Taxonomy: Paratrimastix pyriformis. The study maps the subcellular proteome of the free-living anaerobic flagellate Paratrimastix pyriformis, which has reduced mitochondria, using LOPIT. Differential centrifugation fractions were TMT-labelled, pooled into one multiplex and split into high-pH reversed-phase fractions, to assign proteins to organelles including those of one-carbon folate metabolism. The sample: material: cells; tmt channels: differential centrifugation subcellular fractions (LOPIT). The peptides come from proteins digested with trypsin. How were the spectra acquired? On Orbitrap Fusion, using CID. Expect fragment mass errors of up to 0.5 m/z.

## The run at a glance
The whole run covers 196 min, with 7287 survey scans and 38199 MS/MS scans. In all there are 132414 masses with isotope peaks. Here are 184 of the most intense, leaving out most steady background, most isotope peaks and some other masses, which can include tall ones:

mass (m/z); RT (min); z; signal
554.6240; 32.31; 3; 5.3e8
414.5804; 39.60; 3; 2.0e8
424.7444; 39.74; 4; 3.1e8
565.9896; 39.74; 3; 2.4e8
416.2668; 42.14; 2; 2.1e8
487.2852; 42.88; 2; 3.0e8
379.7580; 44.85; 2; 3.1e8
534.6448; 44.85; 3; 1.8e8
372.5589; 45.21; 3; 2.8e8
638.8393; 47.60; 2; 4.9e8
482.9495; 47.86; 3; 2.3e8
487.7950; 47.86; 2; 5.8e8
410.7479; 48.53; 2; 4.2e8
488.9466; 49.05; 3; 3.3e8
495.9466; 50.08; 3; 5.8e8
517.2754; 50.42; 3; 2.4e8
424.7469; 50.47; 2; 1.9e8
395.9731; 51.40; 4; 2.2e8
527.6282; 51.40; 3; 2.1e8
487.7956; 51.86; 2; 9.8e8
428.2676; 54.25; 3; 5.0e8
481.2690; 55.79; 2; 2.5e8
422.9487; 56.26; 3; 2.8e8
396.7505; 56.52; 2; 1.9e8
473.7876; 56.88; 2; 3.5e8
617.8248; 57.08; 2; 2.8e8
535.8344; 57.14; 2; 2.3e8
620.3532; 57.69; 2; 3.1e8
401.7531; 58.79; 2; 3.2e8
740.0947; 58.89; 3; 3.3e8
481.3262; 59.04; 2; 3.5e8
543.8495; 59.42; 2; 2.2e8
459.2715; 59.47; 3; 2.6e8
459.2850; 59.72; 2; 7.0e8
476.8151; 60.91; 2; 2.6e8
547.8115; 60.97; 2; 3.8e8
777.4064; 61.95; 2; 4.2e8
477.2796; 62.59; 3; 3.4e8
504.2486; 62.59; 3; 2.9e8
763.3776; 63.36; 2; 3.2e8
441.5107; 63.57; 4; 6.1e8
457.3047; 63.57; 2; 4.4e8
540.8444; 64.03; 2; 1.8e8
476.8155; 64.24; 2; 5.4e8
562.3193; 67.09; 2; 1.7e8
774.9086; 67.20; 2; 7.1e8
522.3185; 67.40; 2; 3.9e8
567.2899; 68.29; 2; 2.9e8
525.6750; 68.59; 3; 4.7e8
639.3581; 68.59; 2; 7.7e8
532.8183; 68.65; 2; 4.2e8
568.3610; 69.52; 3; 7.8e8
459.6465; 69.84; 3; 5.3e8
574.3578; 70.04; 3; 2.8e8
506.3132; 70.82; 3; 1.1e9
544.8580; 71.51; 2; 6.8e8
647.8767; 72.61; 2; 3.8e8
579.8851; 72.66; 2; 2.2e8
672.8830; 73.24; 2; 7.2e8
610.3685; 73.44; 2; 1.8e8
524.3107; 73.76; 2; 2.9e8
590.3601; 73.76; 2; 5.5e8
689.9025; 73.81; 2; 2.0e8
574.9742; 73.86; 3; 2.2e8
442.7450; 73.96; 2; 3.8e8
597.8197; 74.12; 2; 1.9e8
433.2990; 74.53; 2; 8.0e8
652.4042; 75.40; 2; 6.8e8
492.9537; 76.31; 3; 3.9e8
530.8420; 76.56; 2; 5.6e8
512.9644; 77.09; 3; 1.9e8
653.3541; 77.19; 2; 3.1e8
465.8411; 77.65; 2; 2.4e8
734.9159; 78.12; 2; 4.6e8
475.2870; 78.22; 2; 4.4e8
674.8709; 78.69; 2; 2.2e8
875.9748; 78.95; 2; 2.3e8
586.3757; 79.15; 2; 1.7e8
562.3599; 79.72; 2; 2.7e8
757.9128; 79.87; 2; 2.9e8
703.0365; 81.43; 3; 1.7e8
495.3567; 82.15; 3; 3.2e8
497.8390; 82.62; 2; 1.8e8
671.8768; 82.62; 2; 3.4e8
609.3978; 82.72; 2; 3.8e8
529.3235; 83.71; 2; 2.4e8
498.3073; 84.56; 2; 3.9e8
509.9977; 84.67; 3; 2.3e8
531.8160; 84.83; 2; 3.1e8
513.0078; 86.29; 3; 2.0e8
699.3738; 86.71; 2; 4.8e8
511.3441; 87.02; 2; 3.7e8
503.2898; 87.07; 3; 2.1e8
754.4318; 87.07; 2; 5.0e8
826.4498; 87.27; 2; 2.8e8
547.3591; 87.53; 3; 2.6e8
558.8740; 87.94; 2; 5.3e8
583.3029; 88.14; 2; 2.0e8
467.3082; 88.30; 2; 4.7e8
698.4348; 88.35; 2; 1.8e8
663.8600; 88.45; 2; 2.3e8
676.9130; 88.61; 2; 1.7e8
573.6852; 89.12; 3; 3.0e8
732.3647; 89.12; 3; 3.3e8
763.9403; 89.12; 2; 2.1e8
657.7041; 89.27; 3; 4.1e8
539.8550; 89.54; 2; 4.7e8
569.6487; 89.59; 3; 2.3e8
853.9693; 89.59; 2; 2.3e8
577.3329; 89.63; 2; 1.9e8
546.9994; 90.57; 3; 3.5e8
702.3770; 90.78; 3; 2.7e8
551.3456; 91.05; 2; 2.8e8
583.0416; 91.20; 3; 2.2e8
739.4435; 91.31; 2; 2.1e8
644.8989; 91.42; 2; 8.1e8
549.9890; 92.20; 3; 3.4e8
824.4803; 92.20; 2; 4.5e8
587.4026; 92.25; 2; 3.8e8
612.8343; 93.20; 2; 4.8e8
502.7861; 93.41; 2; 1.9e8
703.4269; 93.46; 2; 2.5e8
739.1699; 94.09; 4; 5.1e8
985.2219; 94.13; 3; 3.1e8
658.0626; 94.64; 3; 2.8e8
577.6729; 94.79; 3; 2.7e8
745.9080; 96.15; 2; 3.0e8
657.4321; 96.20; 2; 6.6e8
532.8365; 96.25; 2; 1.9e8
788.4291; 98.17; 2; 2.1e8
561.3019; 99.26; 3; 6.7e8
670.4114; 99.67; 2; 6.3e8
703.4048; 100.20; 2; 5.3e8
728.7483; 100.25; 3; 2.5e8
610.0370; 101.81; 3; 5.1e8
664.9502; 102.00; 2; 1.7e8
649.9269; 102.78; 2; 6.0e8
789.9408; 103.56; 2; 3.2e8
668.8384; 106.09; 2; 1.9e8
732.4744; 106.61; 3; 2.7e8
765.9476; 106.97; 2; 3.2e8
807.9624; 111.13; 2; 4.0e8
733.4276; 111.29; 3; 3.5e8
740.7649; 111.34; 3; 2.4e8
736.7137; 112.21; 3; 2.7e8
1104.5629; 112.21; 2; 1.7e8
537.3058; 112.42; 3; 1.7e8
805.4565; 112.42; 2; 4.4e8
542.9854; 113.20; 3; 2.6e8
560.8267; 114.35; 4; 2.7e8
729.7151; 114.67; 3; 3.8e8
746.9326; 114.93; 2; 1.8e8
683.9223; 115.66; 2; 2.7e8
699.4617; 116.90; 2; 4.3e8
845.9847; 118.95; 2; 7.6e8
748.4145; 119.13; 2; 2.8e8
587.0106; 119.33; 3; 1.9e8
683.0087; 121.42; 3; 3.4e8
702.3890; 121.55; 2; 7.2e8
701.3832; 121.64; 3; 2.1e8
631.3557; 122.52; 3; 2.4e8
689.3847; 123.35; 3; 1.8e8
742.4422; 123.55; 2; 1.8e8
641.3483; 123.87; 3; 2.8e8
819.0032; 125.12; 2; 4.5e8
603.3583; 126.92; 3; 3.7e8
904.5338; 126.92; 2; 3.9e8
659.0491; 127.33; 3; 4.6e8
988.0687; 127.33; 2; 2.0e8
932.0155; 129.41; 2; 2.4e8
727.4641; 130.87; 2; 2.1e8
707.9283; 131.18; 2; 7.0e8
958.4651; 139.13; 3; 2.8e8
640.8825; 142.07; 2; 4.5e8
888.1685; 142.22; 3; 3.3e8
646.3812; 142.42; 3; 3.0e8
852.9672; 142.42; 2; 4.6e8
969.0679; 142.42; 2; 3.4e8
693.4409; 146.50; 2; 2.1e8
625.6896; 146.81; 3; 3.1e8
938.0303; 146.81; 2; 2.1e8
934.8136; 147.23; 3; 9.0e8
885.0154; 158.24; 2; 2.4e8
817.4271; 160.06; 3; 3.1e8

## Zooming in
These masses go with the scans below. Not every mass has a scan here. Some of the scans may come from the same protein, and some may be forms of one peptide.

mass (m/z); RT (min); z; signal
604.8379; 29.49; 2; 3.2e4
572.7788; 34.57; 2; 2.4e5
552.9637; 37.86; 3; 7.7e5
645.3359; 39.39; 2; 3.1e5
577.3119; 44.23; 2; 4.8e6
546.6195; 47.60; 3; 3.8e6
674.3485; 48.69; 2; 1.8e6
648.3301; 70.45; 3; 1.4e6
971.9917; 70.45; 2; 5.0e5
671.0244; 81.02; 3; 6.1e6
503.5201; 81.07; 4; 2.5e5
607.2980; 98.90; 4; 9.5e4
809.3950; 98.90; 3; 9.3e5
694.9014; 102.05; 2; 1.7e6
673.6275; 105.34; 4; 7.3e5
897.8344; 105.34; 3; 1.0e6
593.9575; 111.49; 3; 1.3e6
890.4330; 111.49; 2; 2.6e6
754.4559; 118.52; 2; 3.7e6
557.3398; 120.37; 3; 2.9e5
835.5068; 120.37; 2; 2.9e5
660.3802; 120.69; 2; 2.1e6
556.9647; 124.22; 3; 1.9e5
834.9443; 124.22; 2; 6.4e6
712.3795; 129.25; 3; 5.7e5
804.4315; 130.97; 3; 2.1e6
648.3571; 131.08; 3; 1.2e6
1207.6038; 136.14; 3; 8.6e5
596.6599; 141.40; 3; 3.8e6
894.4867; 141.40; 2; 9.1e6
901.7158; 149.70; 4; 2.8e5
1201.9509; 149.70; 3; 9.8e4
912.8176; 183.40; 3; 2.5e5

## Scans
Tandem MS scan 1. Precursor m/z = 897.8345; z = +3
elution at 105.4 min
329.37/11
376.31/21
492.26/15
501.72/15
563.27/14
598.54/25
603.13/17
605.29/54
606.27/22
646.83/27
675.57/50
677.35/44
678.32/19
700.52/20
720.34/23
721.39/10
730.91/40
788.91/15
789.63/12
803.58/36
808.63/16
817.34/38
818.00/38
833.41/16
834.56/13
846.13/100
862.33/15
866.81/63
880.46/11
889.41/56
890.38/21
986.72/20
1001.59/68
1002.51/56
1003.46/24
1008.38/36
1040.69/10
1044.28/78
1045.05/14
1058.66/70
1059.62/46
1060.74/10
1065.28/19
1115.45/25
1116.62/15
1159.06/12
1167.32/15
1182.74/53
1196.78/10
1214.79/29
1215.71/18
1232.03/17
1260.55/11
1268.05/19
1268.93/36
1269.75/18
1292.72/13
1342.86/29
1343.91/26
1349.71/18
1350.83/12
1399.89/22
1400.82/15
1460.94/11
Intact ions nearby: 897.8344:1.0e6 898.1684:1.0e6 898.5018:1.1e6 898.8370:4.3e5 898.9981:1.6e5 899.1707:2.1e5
Top hit: (+229.16)-VYANPDILVQGPHGPAIDTQK(+229.16) - firm
Assigned peaks: b1 = 329.37, y1 = 376.31, b2 = 492.26, b3 = 563.27, y9(2+) = 598.54, y3 = 605.29, y3 13C = 606.27, y10(2+) = 646.83, y11(2+) = 675.57, b4 = 677.35, b4 13C = 678.32, b11(2+) = 700.52, y4 = 720.34, y4 13C = 721.39, y13(2+) = 788.91, b13-18(2+) = 808.63, b13(2+) = 817.34, y5 = 833.41, b14(2+) = 846.13, b6 = 889.41, b6 13C = 890.38, b17(2+) = 986.72, y7 = 1001.59, y17(2+) = 1008.38, b18(2+) = 1044.28, y8 = 1058.66, y8 13C = 1059.62, y18(2+) = 1065.28, b8 = 1115.45, b8 13C = 1116.62, b20(2+) = 1159.06, b9 = 1214.79, b9 13C = 1215.71, y10 = 1292.72, b10 = 1342.86, b10 13C = 1343.91, y11 = 1349.71, y11 13C = 1350.83, b11 = 1399.89, b11 13C = 1400.82

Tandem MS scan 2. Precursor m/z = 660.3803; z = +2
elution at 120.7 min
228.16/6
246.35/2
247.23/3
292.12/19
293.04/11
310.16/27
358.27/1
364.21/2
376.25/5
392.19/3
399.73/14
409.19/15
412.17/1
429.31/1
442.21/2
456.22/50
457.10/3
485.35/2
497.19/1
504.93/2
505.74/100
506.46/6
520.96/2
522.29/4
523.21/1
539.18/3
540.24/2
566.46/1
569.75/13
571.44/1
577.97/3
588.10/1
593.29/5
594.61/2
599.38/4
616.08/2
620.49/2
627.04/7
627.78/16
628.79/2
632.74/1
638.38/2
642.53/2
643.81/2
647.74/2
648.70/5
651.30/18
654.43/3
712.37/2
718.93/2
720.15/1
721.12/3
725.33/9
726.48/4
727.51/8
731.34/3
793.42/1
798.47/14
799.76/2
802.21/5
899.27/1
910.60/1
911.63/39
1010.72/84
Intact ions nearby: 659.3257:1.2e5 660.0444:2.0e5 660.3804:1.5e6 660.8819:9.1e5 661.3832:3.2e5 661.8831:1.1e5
Top hit: (+229.16)-QAGLQALVQY - firm
Assigned peaks: y2-18 = 292.12, y2 = 310.16, y3-17 = 392.19, y3 = 409.19, y4 = 522.29, y4 13C = 523.21, y5 = 593.29, b4 = 599.38, prec-18(2+) = 651.30, b5 = 727.51, b6 = 798.47, b7 = 911.63, b8 = 1010.72

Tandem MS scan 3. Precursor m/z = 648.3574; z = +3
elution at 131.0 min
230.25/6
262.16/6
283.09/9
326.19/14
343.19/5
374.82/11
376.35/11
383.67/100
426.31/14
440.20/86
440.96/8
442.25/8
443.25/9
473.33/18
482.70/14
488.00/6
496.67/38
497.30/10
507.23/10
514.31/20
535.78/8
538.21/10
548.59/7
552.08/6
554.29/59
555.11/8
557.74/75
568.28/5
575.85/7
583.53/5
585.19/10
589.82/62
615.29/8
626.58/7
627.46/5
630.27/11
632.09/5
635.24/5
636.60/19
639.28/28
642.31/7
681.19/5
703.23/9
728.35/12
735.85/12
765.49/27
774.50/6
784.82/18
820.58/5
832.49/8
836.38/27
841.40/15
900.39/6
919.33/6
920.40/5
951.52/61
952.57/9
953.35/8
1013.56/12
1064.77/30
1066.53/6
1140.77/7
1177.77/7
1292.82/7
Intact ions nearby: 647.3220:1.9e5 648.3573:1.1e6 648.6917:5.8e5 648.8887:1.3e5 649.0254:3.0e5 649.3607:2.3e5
Top hit: unknown

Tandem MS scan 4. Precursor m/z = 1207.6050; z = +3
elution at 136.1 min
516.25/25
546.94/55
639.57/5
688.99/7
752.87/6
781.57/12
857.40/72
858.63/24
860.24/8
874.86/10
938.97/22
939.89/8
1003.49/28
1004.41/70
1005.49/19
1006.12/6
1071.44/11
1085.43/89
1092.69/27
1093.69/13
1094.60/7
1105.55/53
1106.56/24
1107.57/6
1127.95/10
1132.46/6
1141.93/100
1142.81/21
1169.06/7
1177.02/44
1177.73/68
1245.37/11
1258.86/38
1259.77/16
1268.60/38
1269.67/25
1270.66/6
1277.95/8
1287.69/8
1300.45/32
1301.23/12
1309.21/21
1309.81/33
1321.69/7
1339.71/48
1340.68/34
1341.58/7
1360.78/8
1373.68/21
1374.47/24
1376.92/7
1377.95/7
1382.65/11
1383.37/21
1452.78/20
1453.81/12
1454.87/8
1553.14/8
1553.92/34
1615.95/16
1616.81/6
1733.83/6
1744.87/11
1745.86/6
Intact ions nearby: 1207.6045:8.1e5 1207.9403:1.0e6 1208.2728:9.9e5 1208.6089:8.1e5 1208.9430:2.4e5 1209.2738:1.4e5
Top hit: (+229.16)-QRPIVGPDGQVQGWEEYIAYTFPEDAAQAR - firm
Assigned peaks: y5 = 516.25, b8(2+) = 546.94, b10(2+) = 639.57, b11(2+) = 688.99, b12(2+) = 752.87, b13(2+) = 781.57, y8 = 857.40, b15(2+) = 938.97, b16(2+) = 1003.49, y9 = 1004.41, y9 13C = 1005.49, b17(2+) = 1085.43, b8 = 1092.69, b8 13C = 1093.69, y10 = 1105.55, y10 13C = 1106.56, b18(2+) = 1141.93, b19(2+) = 1177.02, b20(2+) = 1258.86, y11 = 1268.60, y11 13C = 1269.67, b21(2+) = 1309.21, y12-18 = 1321.69, y12 = 1339.71, y12 13C = 1340.68, b22-18(2+) = 1373.68, b11 = 1376.92, b11 13C = 1377.95, b22(2+) = 1382.65, y13 = 1452.78, y13 13C = 1453.81, b25(2+) = 1553.14, y15 = 1744.87, y15 13C = 1745.86

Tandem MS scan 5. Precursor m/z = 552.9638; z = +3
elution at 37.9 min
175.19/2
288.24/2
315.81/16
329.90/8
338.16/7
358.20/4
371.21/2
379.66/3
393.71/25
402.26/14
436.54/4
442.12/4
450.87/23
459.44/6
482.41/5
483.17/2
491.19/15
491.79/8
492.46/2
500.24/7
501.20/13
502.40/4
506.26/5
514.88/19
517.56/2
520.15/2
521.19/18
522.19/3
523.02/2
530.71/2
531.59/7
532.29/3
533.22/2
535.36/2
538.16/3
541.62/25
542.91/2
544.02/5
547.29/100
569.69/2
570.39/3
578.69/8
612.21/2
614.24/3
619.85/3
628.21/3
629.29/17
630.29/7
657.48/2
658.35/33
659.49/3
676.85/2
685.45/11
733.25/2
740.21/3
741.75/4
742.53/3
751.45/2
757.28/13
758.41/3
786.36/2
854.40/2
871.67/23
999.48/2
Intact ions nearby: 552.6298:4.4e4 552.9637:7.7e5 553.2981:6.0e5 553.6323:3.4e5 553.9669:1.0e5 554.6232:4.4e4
Top hit: (+229.16)-QYHQNQQVNIR - firm
Assigned peaks: y1 = 175.19, b3(2+) = 329.90, b1 = 358.20, b4(2+) = 393.71, y3 = 402.26, b5(2+) = 450.87, y8(2+) = 500.24, y4 = 501.20, b6(2+) = 514.88, b2 = 521.19, b2 13C = 522.19, prec-18(3+) = 547.29, b7(2+) = 578.69, b8(2+) = 628.21, y5 = 629.29, b3 = 658.35, b3 13C = 659.49, b9(2+) = 685.45, b10(2+) = 741.75, y6 = 757.28, y6 13C = 758.41, b4 = 786.36, y8 = 999.48

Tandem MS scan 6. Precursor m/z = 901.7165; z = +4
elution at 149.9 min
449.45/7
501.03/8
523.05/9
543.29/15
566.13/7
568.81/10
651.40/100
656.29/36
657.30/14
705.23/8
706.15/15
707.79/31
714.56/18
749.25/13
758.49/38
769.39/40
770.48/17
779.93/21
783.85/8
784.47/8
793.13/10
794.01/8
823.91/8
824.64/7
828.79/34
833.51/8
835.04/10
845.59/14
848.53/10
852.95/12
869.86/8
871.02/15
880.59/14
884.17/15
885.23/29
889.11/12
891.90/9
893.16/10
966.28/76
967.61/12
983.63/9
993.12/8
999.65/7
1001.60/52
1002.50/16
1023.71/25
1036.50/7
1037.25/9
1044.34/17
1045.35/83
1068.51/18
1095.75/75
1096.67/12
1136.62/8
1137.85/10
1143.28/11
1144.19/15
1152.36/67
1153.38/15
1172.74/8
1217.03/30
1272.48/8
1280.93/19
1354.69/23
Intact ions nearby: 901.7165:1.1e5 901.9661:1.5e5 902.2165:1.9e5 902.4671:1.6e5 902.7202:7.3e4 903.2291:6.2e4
Top hit: (+229.16)-NQALLQFQELTSAIQMMQYHQNQQVNIR - firm
Assigned peaks: b6(2+) = 449.45, y4 = 501.03, b3 = 543.29, y9(2+) = 568.81, b9(2+) = 651.40, b4 = 656.29, b4 13C = 657.30, y11(2+) = 714.56, b11(2+) = 758.49, b5 = 769.39, b5 13C = 770.48, y12(2+) = 779.93, y13(2+) = 845.59, y15(2+) = 966.28, y24(3+) = 983.63, y8 = 999.65, y16(2+) = 1001.60, b16(2+) = 1023.71, y17(2+) = 1045.35, y18(2+) = 1095.75, y9 = 1136.62, y19(2+) = 1152.36, b8 = 1172.74, y20(2+) = 1217.03, y21(2+) = 1280.93

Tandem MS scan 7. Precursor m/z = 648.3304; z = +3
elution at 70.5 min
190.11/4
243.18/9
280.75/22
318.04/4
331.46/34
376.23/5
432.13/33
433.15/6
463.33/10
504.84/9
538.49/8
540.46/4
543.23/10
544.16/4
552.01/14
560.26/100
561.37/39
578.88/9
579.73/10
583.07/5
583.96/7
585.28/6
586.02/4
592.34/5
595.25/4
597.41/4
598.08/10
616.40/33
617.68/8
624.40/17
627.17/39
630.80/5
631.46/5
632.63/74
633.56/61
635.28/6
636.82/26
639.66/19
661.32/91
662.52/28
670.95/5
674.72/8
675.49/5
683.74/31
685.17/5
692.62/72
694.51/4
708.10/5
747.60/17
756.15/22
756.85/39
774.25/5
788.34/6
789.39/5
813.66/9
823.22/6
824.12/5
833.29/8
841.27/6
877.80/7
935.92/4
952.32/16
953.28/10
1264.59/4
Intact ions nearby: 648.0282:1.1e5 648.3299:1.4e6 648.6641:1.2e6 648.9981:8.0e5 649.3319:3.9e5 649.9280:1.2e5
Top hit: (+42.01)-M(+15.99)QNPPSQPTGSVTPSK(+229.16) - firm
Assigned peaks: b1 = 190.11, y3(2+) = 280.75, b2 = 318.04, y4(2+) = 331.46, y1 = 376.23, b3 = 432.13, b3 13C = 433.15, y2 = 463.33, y9(2+) = 552.01, y3 = 560.26, y3 13C = 561.37, b11(2+) = 592.34, b12-18(2+) = 632.63, y4 = 661.32, b13(2+) = 692.62, y12(2+) = 708.10, y13-18(2+) = 747.60, y13(2+) = 756.85, y14(2+) = 813.66, b7-18 = 823.22, b7 = 841.27, b12-18 = 1264.59

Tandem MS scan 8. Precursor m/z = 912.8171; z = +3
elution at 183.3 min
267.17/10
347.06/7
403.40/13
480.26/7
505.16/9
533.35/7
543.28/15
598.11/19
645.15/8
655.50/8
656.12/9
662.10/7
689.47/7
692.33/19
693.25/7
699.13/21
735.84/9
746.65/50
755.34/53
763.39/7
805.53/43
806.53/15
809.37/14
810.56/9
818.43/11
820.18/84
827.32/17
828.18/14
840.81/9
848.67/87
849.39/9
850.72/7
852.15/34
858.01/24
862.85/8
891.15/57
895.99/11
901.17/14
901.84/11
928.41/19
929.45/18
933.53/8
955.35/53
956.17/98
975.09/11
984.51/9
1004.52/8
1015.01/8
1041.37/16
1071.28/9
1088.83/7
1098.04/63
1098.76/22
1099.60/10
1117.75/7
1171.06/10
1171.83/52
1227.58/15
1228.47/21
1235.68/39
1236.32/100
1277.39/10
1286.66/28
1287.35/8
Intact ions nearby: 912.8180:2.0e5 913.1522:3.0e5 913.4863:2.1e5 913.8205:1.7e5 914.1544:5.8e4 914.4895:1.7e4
Top hit: unknown

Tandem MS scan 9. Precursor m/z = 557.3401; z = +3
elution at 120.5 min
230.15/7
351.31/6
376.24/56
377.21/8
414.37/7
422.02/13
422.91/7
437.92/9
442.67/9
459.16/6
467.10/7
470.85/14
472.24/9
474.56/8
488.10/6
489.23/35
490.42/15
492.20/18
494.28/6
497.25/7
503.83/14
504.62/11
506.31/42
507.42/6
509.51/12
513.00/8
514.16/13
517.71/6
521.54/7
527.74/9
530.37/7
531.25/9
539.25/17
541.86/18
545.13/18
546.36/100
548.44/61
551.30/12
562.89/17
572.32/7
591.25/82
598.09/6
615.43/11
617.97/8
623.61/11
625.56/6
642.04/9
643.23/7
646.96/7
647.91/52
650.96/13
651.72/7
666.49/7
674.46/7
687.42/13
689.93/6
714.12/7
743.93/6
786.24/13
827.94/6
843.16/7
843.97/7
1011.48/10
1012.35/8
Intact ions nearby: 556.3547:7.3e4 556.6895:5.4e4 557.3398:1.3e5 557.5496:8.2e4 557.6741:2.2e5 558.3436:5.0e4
Top hit: (+229.16)-EWLQGPALGIK(+229.16) - firm
Assigned peaks: y1 = 376.24, y1 13C = 377.21, y6(2+) = 414.37, b5(2+) = 422.02, y7(2+) = 442.67, b6(2+) = 470.85, y2-17 = 472.24, y2 = 489.23, y2 13C = 490.42, b7(2+) = 506.31, b2 = 545.13, y3 = 546.36, prec-18(3+) = 551.30, b8(2+) = 562.89, b9(2+) = 591.25, b10(2+) = 647.91, b4 = 786.24, b5 = 843.16, b7 = 1011.48, b7 13C = 1012.35

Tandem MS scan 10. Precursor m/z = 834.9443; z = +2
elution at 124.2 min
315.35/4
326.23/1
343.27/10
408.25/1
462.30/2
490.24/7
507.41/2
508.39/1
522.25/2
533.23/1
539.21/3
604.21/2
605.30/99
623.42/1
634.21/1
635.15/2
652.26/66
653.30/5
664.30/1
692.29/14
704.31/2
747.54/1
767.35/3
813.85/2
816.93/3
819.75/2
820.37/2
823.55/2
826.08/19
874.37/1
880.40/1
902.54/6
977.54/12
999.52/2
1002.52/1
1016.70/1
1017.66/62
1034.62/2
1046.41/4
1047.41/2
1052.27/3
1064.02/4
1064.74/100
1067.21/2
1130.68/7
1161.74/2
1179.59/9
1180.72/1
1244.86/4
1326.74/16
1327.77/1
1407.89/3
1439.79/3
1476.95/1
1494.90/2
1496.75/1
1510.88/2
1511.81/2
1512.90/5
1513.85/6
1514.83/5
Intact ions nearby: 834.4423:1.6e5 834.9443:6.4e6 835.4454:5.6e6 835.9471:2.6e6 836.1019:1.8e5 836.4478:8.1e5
Top hit: (+229.16)-LFDSPIDINYSR - firm
Assigned peaks: a1 = 315.35, b1 = 343.27, b2 = 490.24, y4-17 = 522.25, y4 = 539.21, b3 = 605.30, y5 = 652.26, y5 13C = 653.30, b4 = 692.29, y6 = 767.35, prec-18(2+) = 826.08, b6 = 902.54, y8 = 977.54, b7-18 = 999.52, b7 = 1017.66, y9-18 = 1046.41, y9-18 13C = 1047.41, y9 = 1064.74, b8 = 1130.68, y10 = 1179.59, y10 13C = 1180.72, b9 = 1244.86, y11 = 1326.74, y11 13C = 1327.77, b10 = 1407.89, b11 = 1494.90

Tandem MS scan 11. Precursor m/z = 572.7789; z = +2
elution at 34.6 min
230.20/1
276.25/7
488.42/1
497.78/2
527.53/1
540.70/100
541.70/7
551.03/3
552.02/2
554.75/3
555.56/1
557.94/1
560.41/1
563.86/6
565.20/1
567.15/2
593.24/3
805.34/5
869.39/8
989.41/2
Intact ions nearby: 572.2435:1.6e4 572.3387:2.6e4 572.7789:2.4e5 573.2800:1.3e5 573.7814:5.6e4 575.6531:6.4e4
Top hit: (+229.16)-YAEM(+15.99)ETR - good
Assigned peaks: y2 = 276.25, prec-18(2+) = 563.86, b3 = 593.24, b5 = 869.39

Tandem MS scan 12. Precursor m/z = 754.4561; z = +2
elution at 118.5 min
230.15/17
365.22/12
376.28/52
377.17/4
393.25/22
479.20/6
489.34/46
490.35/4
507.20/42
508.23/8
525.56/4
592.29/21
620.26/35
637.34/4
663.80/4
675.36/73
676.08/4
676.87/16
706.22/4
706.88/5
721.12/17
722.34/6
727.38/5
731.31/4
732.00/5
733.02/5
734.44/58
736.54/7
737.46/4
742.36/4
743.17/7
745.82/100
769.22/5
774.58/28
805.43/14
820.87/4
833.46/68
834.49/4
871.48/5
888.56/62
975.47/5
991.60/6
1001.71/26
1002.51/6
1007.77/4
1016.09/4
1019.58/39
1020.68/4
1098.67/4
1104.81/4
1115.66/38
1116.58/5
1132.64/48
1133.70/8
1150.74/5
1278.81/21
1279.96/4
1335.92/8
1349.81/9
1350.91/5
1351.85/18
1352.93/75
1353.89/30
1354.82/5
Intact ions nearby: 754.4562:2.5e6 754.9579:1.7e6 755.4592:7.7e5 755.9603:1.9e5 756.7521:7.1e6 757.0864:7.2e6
Top hit: (+229.16)-YNINVWLK(+229.16) - firm
Assigned peaks: a1 = 365.22, y1 = 376.28, y1 13C = 377.17, b1 = 393.25, a2 = 479.20, y2 = 489.34, b2 = 507.20, b2 13C = 508.23, a3 = 592.29, b3 = 620.26, y3 = 675.36, b4 = 734.44, prec-18(2+) = 745.82, y4 = 774.58, a5 = 805.43, b5 = 833.46, b5 13C = 834.49, y5-17 = 871.48, y5 = 888.56, a6 = 991.60, y6 = 1001.71, b6 = 1019.58, b6 13C = 1020.68, y7-17 = 1098.67, y7 = 1115.66, y7 13C = 1116.58, b7 = 1132.64, b7 13C = 1133.70

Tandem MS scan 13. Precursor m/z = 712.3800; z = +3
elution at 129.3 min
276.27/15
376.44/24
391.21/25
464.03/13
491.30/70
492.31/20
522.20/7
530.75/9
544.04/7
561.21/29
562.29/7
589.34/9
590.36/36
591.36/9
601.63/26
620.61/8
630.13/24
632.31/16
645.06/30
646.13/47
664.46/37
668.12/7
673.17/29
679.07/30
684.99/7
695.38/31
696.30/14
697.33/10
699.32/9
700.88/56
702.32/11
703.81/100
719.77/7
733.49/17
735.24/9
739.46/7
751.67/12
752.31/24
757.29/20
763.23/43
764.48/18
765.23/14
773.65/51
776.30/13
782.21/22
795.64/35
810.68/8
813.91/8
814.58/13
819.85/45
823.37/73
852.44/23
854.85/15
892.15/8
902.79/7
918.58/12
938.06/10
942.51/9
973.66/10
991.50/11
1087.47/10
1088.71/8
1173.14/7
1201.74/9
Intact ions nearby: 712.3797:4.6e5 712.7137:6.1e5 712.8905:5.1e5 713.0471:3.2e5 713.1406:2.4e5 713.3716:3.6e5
Top hit: (+229.16)-LLDWC(+57.02)GLNSGAEVDK(+229.16) - firm
Assigned peaks: y1 = 376.44, y2 = 491.30, y2 13C = 492.31, y3 = 590.36, y3 13C = 591.36, b9(2+) = 645.06, b10-18(2+) = 664.46, y4-17 = 702.32, b4-18 = 739.46, b4 = 757.29, b12-18(2+) = 764.48, b12(2+) = 773.65, b13-18(2+) = 813.91, b13(2+) = 823.37, b7 = 1087.47, b8 = 1201.74

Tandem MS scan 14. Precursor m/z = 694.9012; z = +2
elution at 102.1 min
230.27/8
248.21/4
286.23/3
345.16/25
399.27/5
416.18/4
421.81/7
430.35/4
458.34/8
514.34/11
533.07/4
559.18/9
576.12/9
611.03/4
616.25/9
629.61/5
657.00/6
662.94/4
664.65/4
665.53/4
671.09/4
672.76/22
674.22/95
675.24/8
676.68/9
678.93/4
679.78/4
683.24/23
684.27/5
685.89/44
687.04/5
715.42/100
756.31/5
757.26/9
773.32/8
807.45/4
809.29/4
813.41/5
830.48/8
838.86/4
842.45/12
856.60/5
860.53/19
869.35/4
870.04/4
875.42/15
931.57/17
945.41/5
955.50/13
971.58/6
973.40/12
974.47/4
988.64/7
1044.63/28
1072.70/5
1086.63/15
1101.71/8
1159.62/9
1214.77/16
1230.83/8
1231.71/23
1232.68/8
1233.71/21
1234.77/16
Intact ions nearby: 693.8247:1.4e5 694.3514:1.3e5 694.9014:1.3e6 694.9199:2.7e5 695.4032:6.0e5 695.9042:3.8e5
Top hit: (+229.16)-DITDVSILQR - firm
Assigned peaks: y2-17 = 286.23, b1 = 345.16, y3-17 = 399.27, y3 = 416.18, a2 = 430.35, b2 = 458.34, b3 = 559.18, y5 = 616.25, b4 = 674.22, b4 13C = 675.24, prec-18(2+) = 685.89, y6 = 715.42, b5 = 773.32, y7-17 = 813.41, y7 = 830.48, b6-18 = 842.45, b6 = 860.53, y8 = 931.57, b7-18 = 955.50, b7 = 973.40, b7 13C = 974.47, y9 = 1044.63, b8 = 1086.63, b9 = 1214.77

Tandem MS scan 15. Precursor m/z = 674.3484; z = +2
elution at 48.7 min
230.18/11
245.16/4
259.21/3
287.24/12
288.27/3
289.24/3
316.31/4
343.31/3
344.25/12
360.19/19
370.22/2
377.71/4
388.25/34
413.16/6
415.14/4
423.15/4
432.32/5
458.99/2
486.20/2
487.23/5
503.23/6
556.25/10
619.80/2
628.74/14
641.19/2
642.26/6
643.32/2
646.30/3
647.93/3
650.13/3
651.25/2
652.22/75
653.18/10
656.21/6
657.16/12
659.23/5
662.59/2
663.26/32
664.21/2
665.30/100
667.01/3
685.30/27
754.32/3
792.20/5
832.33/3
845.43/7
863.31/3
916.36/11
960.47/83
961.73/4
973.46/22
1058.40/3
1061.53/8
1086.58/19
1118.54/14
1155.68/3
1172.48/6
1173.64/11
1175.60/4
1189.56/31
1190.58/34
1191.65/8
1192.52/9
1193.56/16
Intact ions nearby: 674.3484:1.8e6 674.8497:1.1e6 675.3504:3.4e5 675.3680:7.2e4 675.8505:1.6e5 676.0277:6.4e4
Top hit: (+229.16)-GTPAEC(+57.02)AGISR - firm
Assigned peaks: y2-17 = 245.16, a1 = 259.21, b1 = 287.24, a2 = 360.19, b2-18 = 370.22, b2 = 388.25, y4-17 = 415.14, y5-17 = 486.20, y5 = 503.23, b4 = 556.25, y6-17 = 646.30, y6 = 663.26, y6 13C = 664.21, prec-18(2+) = 665.30, b5 = 685.30, b7 = 916.36, y9 = 960.47, b8 = 973.46, y10 = 1061.53, b9 = 1086.58, b10-18 = 1155.68, b10 = 1173.64

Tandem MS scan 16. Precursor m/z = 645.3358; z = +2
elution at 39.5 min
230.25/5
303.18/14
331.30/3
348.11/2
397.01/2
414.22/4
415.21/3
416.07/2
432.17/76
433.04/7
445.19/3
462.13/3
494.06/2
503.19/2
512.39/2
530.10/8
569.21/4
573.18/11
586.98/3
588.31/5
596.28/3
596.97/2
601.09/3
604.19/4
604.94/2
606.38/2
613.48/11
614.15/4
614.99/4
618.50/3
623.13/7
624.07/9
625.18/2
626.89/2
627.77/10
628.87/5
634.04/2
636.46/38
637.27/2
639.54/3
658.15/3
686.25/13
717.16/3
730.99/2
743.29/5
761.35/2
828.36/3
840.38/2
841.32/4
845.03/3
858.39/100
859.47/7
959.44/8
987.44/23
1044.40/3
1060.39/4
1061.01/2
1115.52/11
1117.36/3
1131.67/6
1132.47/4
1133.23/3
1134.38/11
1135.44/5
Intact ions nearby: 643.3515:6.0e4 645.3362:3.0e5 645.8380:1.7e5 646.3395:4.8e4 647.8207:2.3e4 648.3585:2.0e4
Top hit: (+229.16)-TNQIGDEGAR - firm
Assigned peaks: a1 or y3 = 303.18, b1 = 331.30, y4 = 432.17, y4 13C = 433.04, b2 = 445.19, y5-17 = 530.10, b3 = 573.18, y6 = 604.19, prec-18(2+) = 636.46, b4 = 686.25, b5 = 743.29, y8-17 = 828.36, b6-18 = 840.38, b6-17 = 841.32, b6 = 858.39, b6 13C = 859.47, y9 = 959.44, b7 = 987.44, b8 = 1044.40, b9 = 1115.52

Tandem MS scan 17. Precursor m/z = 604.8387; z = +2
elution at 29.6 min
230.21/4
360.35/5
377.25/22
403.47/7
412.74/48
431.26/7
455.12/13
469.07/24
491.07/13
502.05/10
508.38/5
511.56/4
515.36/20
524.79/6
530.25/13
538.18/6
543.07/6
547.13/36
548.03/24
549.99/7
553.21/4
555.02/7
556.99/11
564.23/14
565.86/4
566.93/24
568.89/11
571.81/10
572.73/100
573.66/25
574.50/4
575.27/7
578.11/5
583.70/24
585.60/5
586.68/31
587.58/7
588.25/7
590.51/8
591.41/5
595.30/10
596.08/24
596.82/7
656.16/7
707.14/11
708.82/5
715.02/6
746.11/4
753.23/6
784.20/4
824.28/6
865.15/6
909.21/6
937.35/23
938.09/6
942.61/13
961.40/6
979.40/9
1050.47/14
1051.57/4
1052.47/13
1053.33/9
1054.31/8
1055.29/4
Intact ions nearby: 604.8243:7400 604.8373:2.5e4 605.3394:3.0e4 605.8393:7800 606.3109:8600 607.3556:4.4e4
Top hit: (+229.16)-GGSAHNAIPR - good
Assigned peaks: b6(2+) = 377.25, b7(2+) = 412.74, b3 = 431.26, b8(2+) = 469.07, b4 = 502.05, y5-17 = 553.21, y6 = 707.14, b6 = 753.23, b7 = 824.28, y8 = 865.15, b8 = 937.35

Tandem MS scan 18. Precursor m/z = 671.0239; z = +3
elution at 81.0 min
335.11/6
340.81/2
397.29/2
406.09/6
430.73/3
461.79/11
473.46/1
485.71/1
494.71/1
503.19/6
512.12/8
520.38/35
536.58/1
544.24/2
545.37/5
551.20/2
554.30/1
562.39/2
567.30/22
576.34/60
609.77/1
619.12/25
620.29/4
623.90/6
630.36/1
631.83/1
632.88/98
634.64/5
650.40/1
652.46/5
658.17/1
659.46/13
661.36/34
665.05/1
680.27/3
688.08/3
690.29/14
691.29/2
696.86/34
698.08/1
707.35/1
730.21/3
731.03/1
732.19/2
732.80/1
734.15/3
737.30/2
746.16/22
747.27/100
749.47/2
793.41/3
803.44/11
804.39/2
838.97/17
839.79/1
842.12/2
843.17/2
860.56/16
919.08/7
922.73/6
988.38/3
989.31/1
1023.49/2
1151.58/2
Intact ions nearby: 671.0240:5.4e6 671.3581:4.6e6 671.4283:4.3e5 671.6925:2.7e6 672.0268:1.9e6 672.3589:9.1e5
Top hit: (+229.16)-HAIELETQLGAVNAC(+57.02)R - firm
Assigned peaks: y2 = 335.11, b4(2+) = 340.81, b5(2+) = 397.29, y3 = 406.09, y8(2+) = 430.73, b6(2+) = 461.79, y4-17 = 503.19, y4 = 520.38, y10(2+) = 545.37, b3 = 551.20, b8-18(2+) = 567.30, b8(2+) = 576.34, y5 = 619.12, y5 13C = 620.29, b9-18(2+) = 623.90, b9(2+) = 632.88, b10(2+) = 661.36, b4 = 680.27, y6 = 690.29, y6 13C = 691.29, b11(2+) = 696.86, y7-17 = 730.21, y7-17 13C = 731.03, b12(2+) = 746.16, y7 = 747.27, b5 = 793.41, b13(2+) = 803.44, b14(2+) = 838.97, y8 = 860.56, b15(2+) = 919.08, y9 = 988.38, y9 13C = 989.31

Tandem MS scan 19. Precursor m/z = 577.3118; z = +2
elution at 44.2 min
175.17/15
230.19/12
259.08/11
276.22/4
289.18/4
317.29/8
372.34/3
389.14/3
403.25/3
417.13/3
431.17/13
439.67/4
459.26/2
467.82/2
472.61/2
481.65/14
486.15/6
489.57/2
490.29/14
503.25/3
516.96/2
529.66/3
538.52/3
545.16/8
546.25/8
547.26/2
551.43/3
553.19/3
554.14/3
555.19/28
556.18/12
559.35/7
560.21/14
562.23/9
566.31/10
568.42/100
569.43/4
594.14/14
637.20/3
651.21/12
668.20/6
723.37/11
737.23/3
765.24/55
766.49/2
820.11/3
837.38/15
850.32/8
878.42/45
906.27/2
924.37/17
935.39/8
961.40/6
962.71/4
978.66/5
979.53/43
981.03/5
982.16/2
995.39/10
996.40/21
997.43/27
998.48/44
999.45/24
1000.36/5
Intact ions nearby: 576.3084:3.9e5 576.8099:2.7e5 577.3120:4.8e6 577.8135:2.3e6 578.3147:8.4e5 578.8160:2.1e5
Top hit: (+229.16)-SNYGNITR - firm
Assigned peaks: y1 = 175.17, y2-17 = 259.08, y2 = 276.22, a1 = 289.18, b1 = 317.29, y3 = 389.14, a2 = 403.25, b2 = 431.17, y4-17 = 486.15, y4 = 503.25, y5 = 560.21, a3 = 566.31, prec-18(2+) = 568.42, b3 = 594.14, b4 = 651.21, y6 = 723.37, b5 = 765.24, y7 = 837.38, b6 = 878.42, b7-18 = 961.40, b7 = 979.53

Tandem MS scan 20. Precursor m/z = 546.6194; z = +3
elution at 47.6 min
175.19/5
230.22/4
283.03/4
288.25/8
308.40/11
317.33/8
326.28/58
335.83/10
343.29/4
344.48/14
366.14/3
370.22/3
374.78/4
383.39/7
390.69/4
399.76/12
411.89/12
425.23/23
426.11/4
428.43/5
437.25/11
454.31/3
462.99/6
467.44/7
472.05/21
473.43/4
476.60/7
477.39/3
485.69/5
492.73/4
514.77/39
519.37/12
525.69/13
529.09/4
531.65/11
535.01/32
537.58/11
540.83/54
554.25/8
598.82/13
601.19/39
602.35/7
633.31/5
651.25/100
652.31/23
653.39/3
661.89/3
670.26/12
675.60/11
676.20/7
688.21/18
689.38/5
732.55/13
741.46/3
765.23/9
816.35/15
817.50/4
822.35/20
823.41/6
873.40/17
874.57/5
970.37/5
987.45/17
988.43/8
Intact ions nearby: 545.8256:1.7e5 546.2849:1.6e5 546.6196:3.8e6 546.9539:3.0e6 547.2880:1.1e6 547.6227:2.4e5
Top hit: (+229.16)-LEESQGNPEHIR - firm
Assigned peaks: y1 = 175.19, y2 = 288.25, y5(2+) = 326.28, b1 = 343.29, y7(2+) = 411.89, y3 = 425.23, y3 13C = 426.11, b6(2+) = 437.25, b2-18 = 454.31, y9(2+) = 519.37, prec-18(3+) = 540.83, y4 = 554.25, b3 = 601.19, b3 13C = 602.35, y5-18 = 633.31, y5 = 651.25, y5 13C = 652.31, b4-18 = 670.26, b10(2+) = 675.60, b4 = 688.21, b4 13C = 689.38, b11(2+) = 732.55, y6 = 765.23, b5 = 816.35, b5 13C = 817.50, y7 = 822.35, y7 13C = 823.41, b6 = 873.40, b6 13C = 874.57, b7-17 = 970.37, b7 = 987.45, b7 13C = 988.43

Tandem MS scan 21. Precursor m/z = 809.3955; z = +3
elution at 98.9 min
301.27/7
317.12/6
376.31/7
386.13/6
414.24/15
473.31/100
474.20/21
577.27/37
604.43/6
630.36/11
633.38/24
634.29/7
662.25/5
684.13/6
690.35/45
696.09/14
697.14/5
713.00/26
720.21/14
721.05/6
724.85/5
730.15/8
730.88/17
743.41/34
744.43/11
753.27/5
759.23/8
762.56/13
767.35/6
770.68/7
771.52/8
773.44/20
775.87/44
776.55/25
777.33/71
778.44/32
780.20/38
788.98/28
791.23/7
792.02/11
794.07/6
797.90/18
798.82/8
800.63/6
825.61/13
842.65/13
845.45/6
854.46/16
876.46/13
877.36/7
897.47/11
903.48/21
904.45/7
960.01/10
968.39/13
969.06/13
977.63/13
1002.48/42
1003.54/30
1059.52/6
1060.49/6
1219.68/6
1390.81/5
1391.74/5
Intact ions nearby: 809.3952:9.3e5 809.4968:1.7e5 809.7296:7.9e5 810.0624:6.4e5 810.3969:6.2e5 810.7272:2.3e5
Top hit: (+229.16)-IDTALC(+57.02)VGC(+57.02)GNC(+57.02)VGSC(+57.02)PK(+229.16) - firm
Assigned peaks: y3(2+) = 317.12, y1 = 376.31, y2 = 473.31, y2 13C = 474.20, y9(2+) = 604.43, b4 = 630.36, y3 = 633.38, y3 13C = 634.29, y10(2+) = 684.13, b11(2+) = 696.09, y11(2+) = 713.00, y4 = 720.21, y4 13C = 721.05, b5 = 743.41, b5 13C = 744.43, y12-18(2+) = 753.27, y12(2+) = 762.56, b12(2+) = 775.87, y5 = 777.33, y5 13C = 778.44, b13(2+) = 825.61, y13(2+) = 842.65, y6 = 876.46, y6 13C = 877.36, b15(2+) = 897.47, b6 = 903.48, b6 13C = 904.45, b16-18(2+) = 968.39, b16(2+) = 977.63, b7 = 1002.48, b7 13C = 1003.54, b8 = 1059.52, b9 = 1219.68

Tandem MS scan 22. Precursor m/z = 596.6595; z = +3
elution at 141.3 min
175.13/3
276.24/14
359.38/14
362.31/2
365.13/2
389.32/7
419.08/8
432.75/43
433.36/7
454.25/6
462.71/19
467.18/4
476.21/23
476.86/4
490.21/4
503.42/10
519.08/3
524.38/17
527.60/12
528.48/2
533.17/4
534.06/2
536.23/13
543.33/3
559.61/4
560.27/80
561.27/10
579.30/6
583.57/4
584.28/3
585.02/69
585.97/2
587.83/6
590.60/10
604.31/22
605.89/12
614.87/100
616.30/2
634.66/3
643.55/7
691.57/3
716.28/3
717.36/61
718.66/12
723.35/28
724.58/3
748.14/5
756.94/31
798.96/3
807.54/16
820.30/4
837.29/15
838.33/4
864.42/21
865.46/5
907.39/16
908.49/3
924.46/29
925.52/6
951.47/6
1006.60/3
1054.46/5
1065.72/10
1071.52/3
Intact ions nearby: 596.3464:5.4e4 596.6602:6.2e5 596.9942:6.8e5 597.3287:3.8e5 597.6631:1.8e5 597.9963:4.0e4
Compared with scan 19, the neutral mass is about 634.35 Da heavier. Shared peaks include that scan's y1, y2, y3, y4, y5 and y7. Moved by the same mass: that scan's b1 to 951.47 (b6 here), b2 to 1065.72 (b7 here).
Top hit: (+229.16)-LFNLFSNYGNITR - firm
Assigned peaks: y1 = 175.13, y2 = 276.24, b4(2+) = 359.38, y6(2+) = 362.31, y3 = 389.32, b5(2+) = 432.75, y8(2+) = 462.71, b6(2+) = 476.21, b2 = 490.21, y4 = 503.42, b7-18(2+) = 524.38, y9(2+) = 536.23, y5-17 = 543.33, y5 = 560.27, y5 13C = 561.27, prec-18(3+) = 590.60, b3 = 604.31, b8-18(2+) = 605.89, b8(2+) = 614.87, b9(2+) = 643.55, b4 = 717.36, y6 or y12(2+) = 723.35, b11(2+) = 756.94, b12(2+) = 807.54, y7 = 837.29, y7 13C = 838.33, b5 = 864.42, b5 13C = 865.46, y8-17 = 907.39, y8-17 13C = 908.49, y8 = 924.46, y8 13C = 925.52, b6 = 951.47, b7 = 1065.72, y9 = 1071.52

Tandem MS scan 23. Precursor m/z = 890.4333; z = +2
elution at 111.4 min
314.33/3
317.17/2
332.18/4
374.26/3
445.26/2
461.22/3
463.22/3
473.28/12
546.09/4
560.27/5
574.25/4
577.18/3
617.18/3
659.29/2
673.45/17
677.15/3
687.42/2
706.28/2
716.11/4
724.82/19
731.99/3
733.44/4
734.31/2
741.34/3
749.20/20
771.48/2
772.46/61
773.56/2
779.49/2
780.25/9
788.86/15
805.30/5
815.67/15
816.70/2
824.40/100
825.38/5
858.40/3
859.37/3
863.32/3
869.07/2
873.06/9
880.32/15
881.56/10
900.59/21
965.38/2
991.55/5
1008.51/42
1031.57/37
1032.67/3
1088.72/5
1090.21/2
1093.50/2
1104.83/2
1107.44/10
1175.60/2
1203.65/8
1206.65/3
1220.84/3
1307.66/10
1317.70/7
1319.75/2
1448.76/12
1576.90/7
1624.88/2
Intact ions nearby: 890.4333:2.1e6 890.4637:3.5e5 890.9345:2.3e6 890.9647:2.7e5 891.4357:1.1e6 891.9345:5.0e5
Top hit: (+229.16)-SGVSLVQMGDNMQAN - firm
Assigned peaks: b1 = 317.17, y3 = 332.18, b2 = 374.26, y4 = 463.22, b3 = 473.28, y5 = 577.18, b5 = 673.45, y7 = 749.20, b6 = 772.46, b6 13C = 773.56, y8-17 = 863.32, y8 = 880.32, b7 = 900.59, y9 = 1008.51, b8 = 1031.57, b8 13C = 1032.67, b9 = 1088.72, y10 = 1107.44, b10 = 1203.65, y12 = 1307.66, b11 = 1317.70, b12 = 1448.76, b13 = 1576.90

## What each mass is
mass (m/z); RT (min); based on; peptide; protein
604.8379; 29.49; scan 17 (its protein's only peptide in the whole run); (+229.16)-GGSAHNAIPR; Aminoacyl-histidine dipeptidase (A0ABQ8UAY5) (rests on one peptide)
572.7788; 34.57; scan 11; (+229.16)-YAEM(+15.99)ETR; Uncharacterized protein (A0ABQ8U3E5)
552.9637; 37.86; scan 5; (+229.16)-QYHQNQQVNIR; Polypyrimidine tract-binding protein 3 (A0ABQ8UZY9)
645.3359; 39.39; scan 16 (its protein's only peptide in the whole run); (+229.16)-TNQIGDEGAR; Uncharacterized protein (A0ABQ8U181) (rests on one peptide)
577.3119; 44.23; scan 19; (+229.16)-SNYGNITR; Polypyrimidine tract-binding protein 3 (A0ABQ8UZY9)
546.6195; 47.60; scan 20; (+229.16)-LEESQGNPEHIR; Uncharacterized protein (A0ABQ8U3E5)
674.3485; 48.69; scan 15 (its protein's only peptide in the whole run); (+229.16)-GTPAEC(+57.02)AGISR; 1-alkyl-2-acetylglycerophosphocholine esterase (A0ABQ8UPR0) (rests on one peptide)
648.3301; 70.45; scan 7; (+42.01)-M(+15.99)QNPPSQPTGSVTPSK(+229.16); Polypyrimidine tract-binding protein 3 (A0ABQ8UZY9)
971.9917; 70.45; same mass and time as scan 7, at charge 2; (+42.01)-M(+15.99)QNPPSQPTGSVTPSK(+229.16); Polypyrimidine tract-binding protein 3 (A0ABQ8UZY9)
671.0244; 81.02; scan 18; (+229.16)-HAIELETQLGAVNAC(+57.02)R; Uncharacterized protein (A0ABQ8U3E5)
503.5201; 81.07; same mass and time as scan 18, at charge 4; (+229.16)-HAIELETQLGAVNAC(+57.02)R; Uncharacterized protein (A0ABQ8U3E5)
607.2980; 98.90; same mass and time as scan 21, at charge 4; (+229.16)-IDTALC(+57.02)VGC(+57.02)GNC(+57.02)VGSC(+57.02)PK(+229.16); Flavin reductase family protein (A0ABQ8UPC1)
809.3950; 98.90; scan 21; (+229.16)-IDTALC(+57.02)VGC(+57.02)GNC(+57.02)VGSC(+57.02)PK(+229.16); Flavin reductase family protein (A0ABQ8UPC1)
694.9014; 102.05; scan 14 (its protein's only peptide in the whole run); (+229.16)-DITDVSILQR; Leucine rich repeat family protein (A0ABQ8UTL3) (rests on one peptide)
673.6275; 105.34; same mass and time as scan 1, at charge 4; (+229.16)-VYANPDILVQGPHGPAIDTQK(+229.16); Flavin reductase family protein (A0ABQ8UPC1)
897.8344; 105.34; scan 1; (+229.16)-VYANPDILVQGPHGPAIDTQK(+229.16); Flavin reductase family protein (A0ABQ8UPC1)
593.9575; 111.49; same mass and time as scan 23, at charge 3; (+229.16)-SGVSLVQMGDNMQAN; Polypyrimidine tract-binding protein 3 (A0ABQ8UZY9)
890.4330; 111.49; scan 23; (+229.16)-SGVSLVQMGDNMQAN; Polypyrimidine tract-binding protein 3 (A0ABQ8UZY9)
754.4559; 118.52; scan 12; (+229.16)-YNINVWLK(+229.16); Uncharacterized protein (A0ABQ8U3E5)
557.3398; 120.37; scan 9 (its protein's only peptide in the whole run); (+229.16)-EWLQGPALGIK(+229.16); SAGA complex subunit spt3 (A0ABQ8UJQ7) (rests on one peptide)
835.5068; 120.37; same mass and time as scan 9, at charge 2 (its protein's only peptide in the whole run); (+229.16)-EWLQGPALGIK(+229.16); SAGA complex subunit spt3 (A0ABQ8UJQ7) (rests on one peptide)
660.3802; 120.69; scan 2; (+229.16)-QAGLQALVQY; Polypyrimidine tract-binding protein 3 (A0ABQ8UZY9)
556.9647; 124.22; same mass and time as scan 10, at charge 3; (+229.16)-LFDSPIDINYSR; Polypyrimidine tract-binding protein 3 (A0ABQ8UZY9)
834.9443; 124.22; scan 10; (+229.16)-LFDSPIDINYSR; Polypyrimidine tract-binding protein 3 (A0ABQ8UZY9)
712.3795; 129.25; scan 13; (+229.16)-LLDWC(+57.02)GLNSGAEVDK(+229.16); Flavin reductase family protein (A0ABQ8UPC1)
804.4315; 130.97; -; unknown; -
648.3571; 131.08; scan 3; unknown; -
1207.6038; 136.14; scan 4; (+229.16)-QRPIVGPDGQVQGWEEYIAYTFPEDAAQAR; Uncharacterized protein (A0ABQ8U3E5)
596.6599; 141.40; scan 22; (+229.16)-LFNLFSNYGNITR; Polypyrimidine tract-binding protein 3 (A0ABQ8UZY9)
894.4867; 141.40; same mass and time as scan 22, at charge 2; (+229.16)-LFNLFSNYGNITR; Polypyrimidine tract-binding protein 3 (A0ABQ8UZY9)
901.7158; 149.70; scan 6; (+229.16)-NQALLQFQELTSAIQMMQYHQNQQVNIR; Polypyrimidine tract-binding protein 3 (A0ABQ8UZY9)
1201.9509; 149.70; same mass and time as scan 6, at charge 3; (+229.16)-NQALLQFQELTSAIQMMQYHQNQQVNIR; Polypyrimidine tract-binding protein 3 (A0ABQ8UZY9)
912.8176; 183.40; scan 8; unknown; -

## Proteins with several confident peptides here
- Scans 1, 13 and 21: 3 peptides of Flavin reductase family protein (PAPYR_2891, A0ABQ8UPC1). These scans cover residues 81-95, 142-162 and 209-226 of its 267 residues.
- Scans 2, 5, 6, 7, 10, 19, 22 and 23: 8 peptides of Polypyrimidine tract-binding protein 3 (PAPYR_406, A0ABQ8UZY9). These scans cover residues 1-16, 52-79, 150-159, 260-272, 280-294 and 305-316 of its 436 residues.
- Scans 4, 11, 12, 18 and 20: 5 peptides of Uncharacterized protein (PAPYR_11591, A0ABQ8U3E5). These scans cover residues 71-78, 113-119, 325-336, 437-452 and 604-633 of its 692 residues.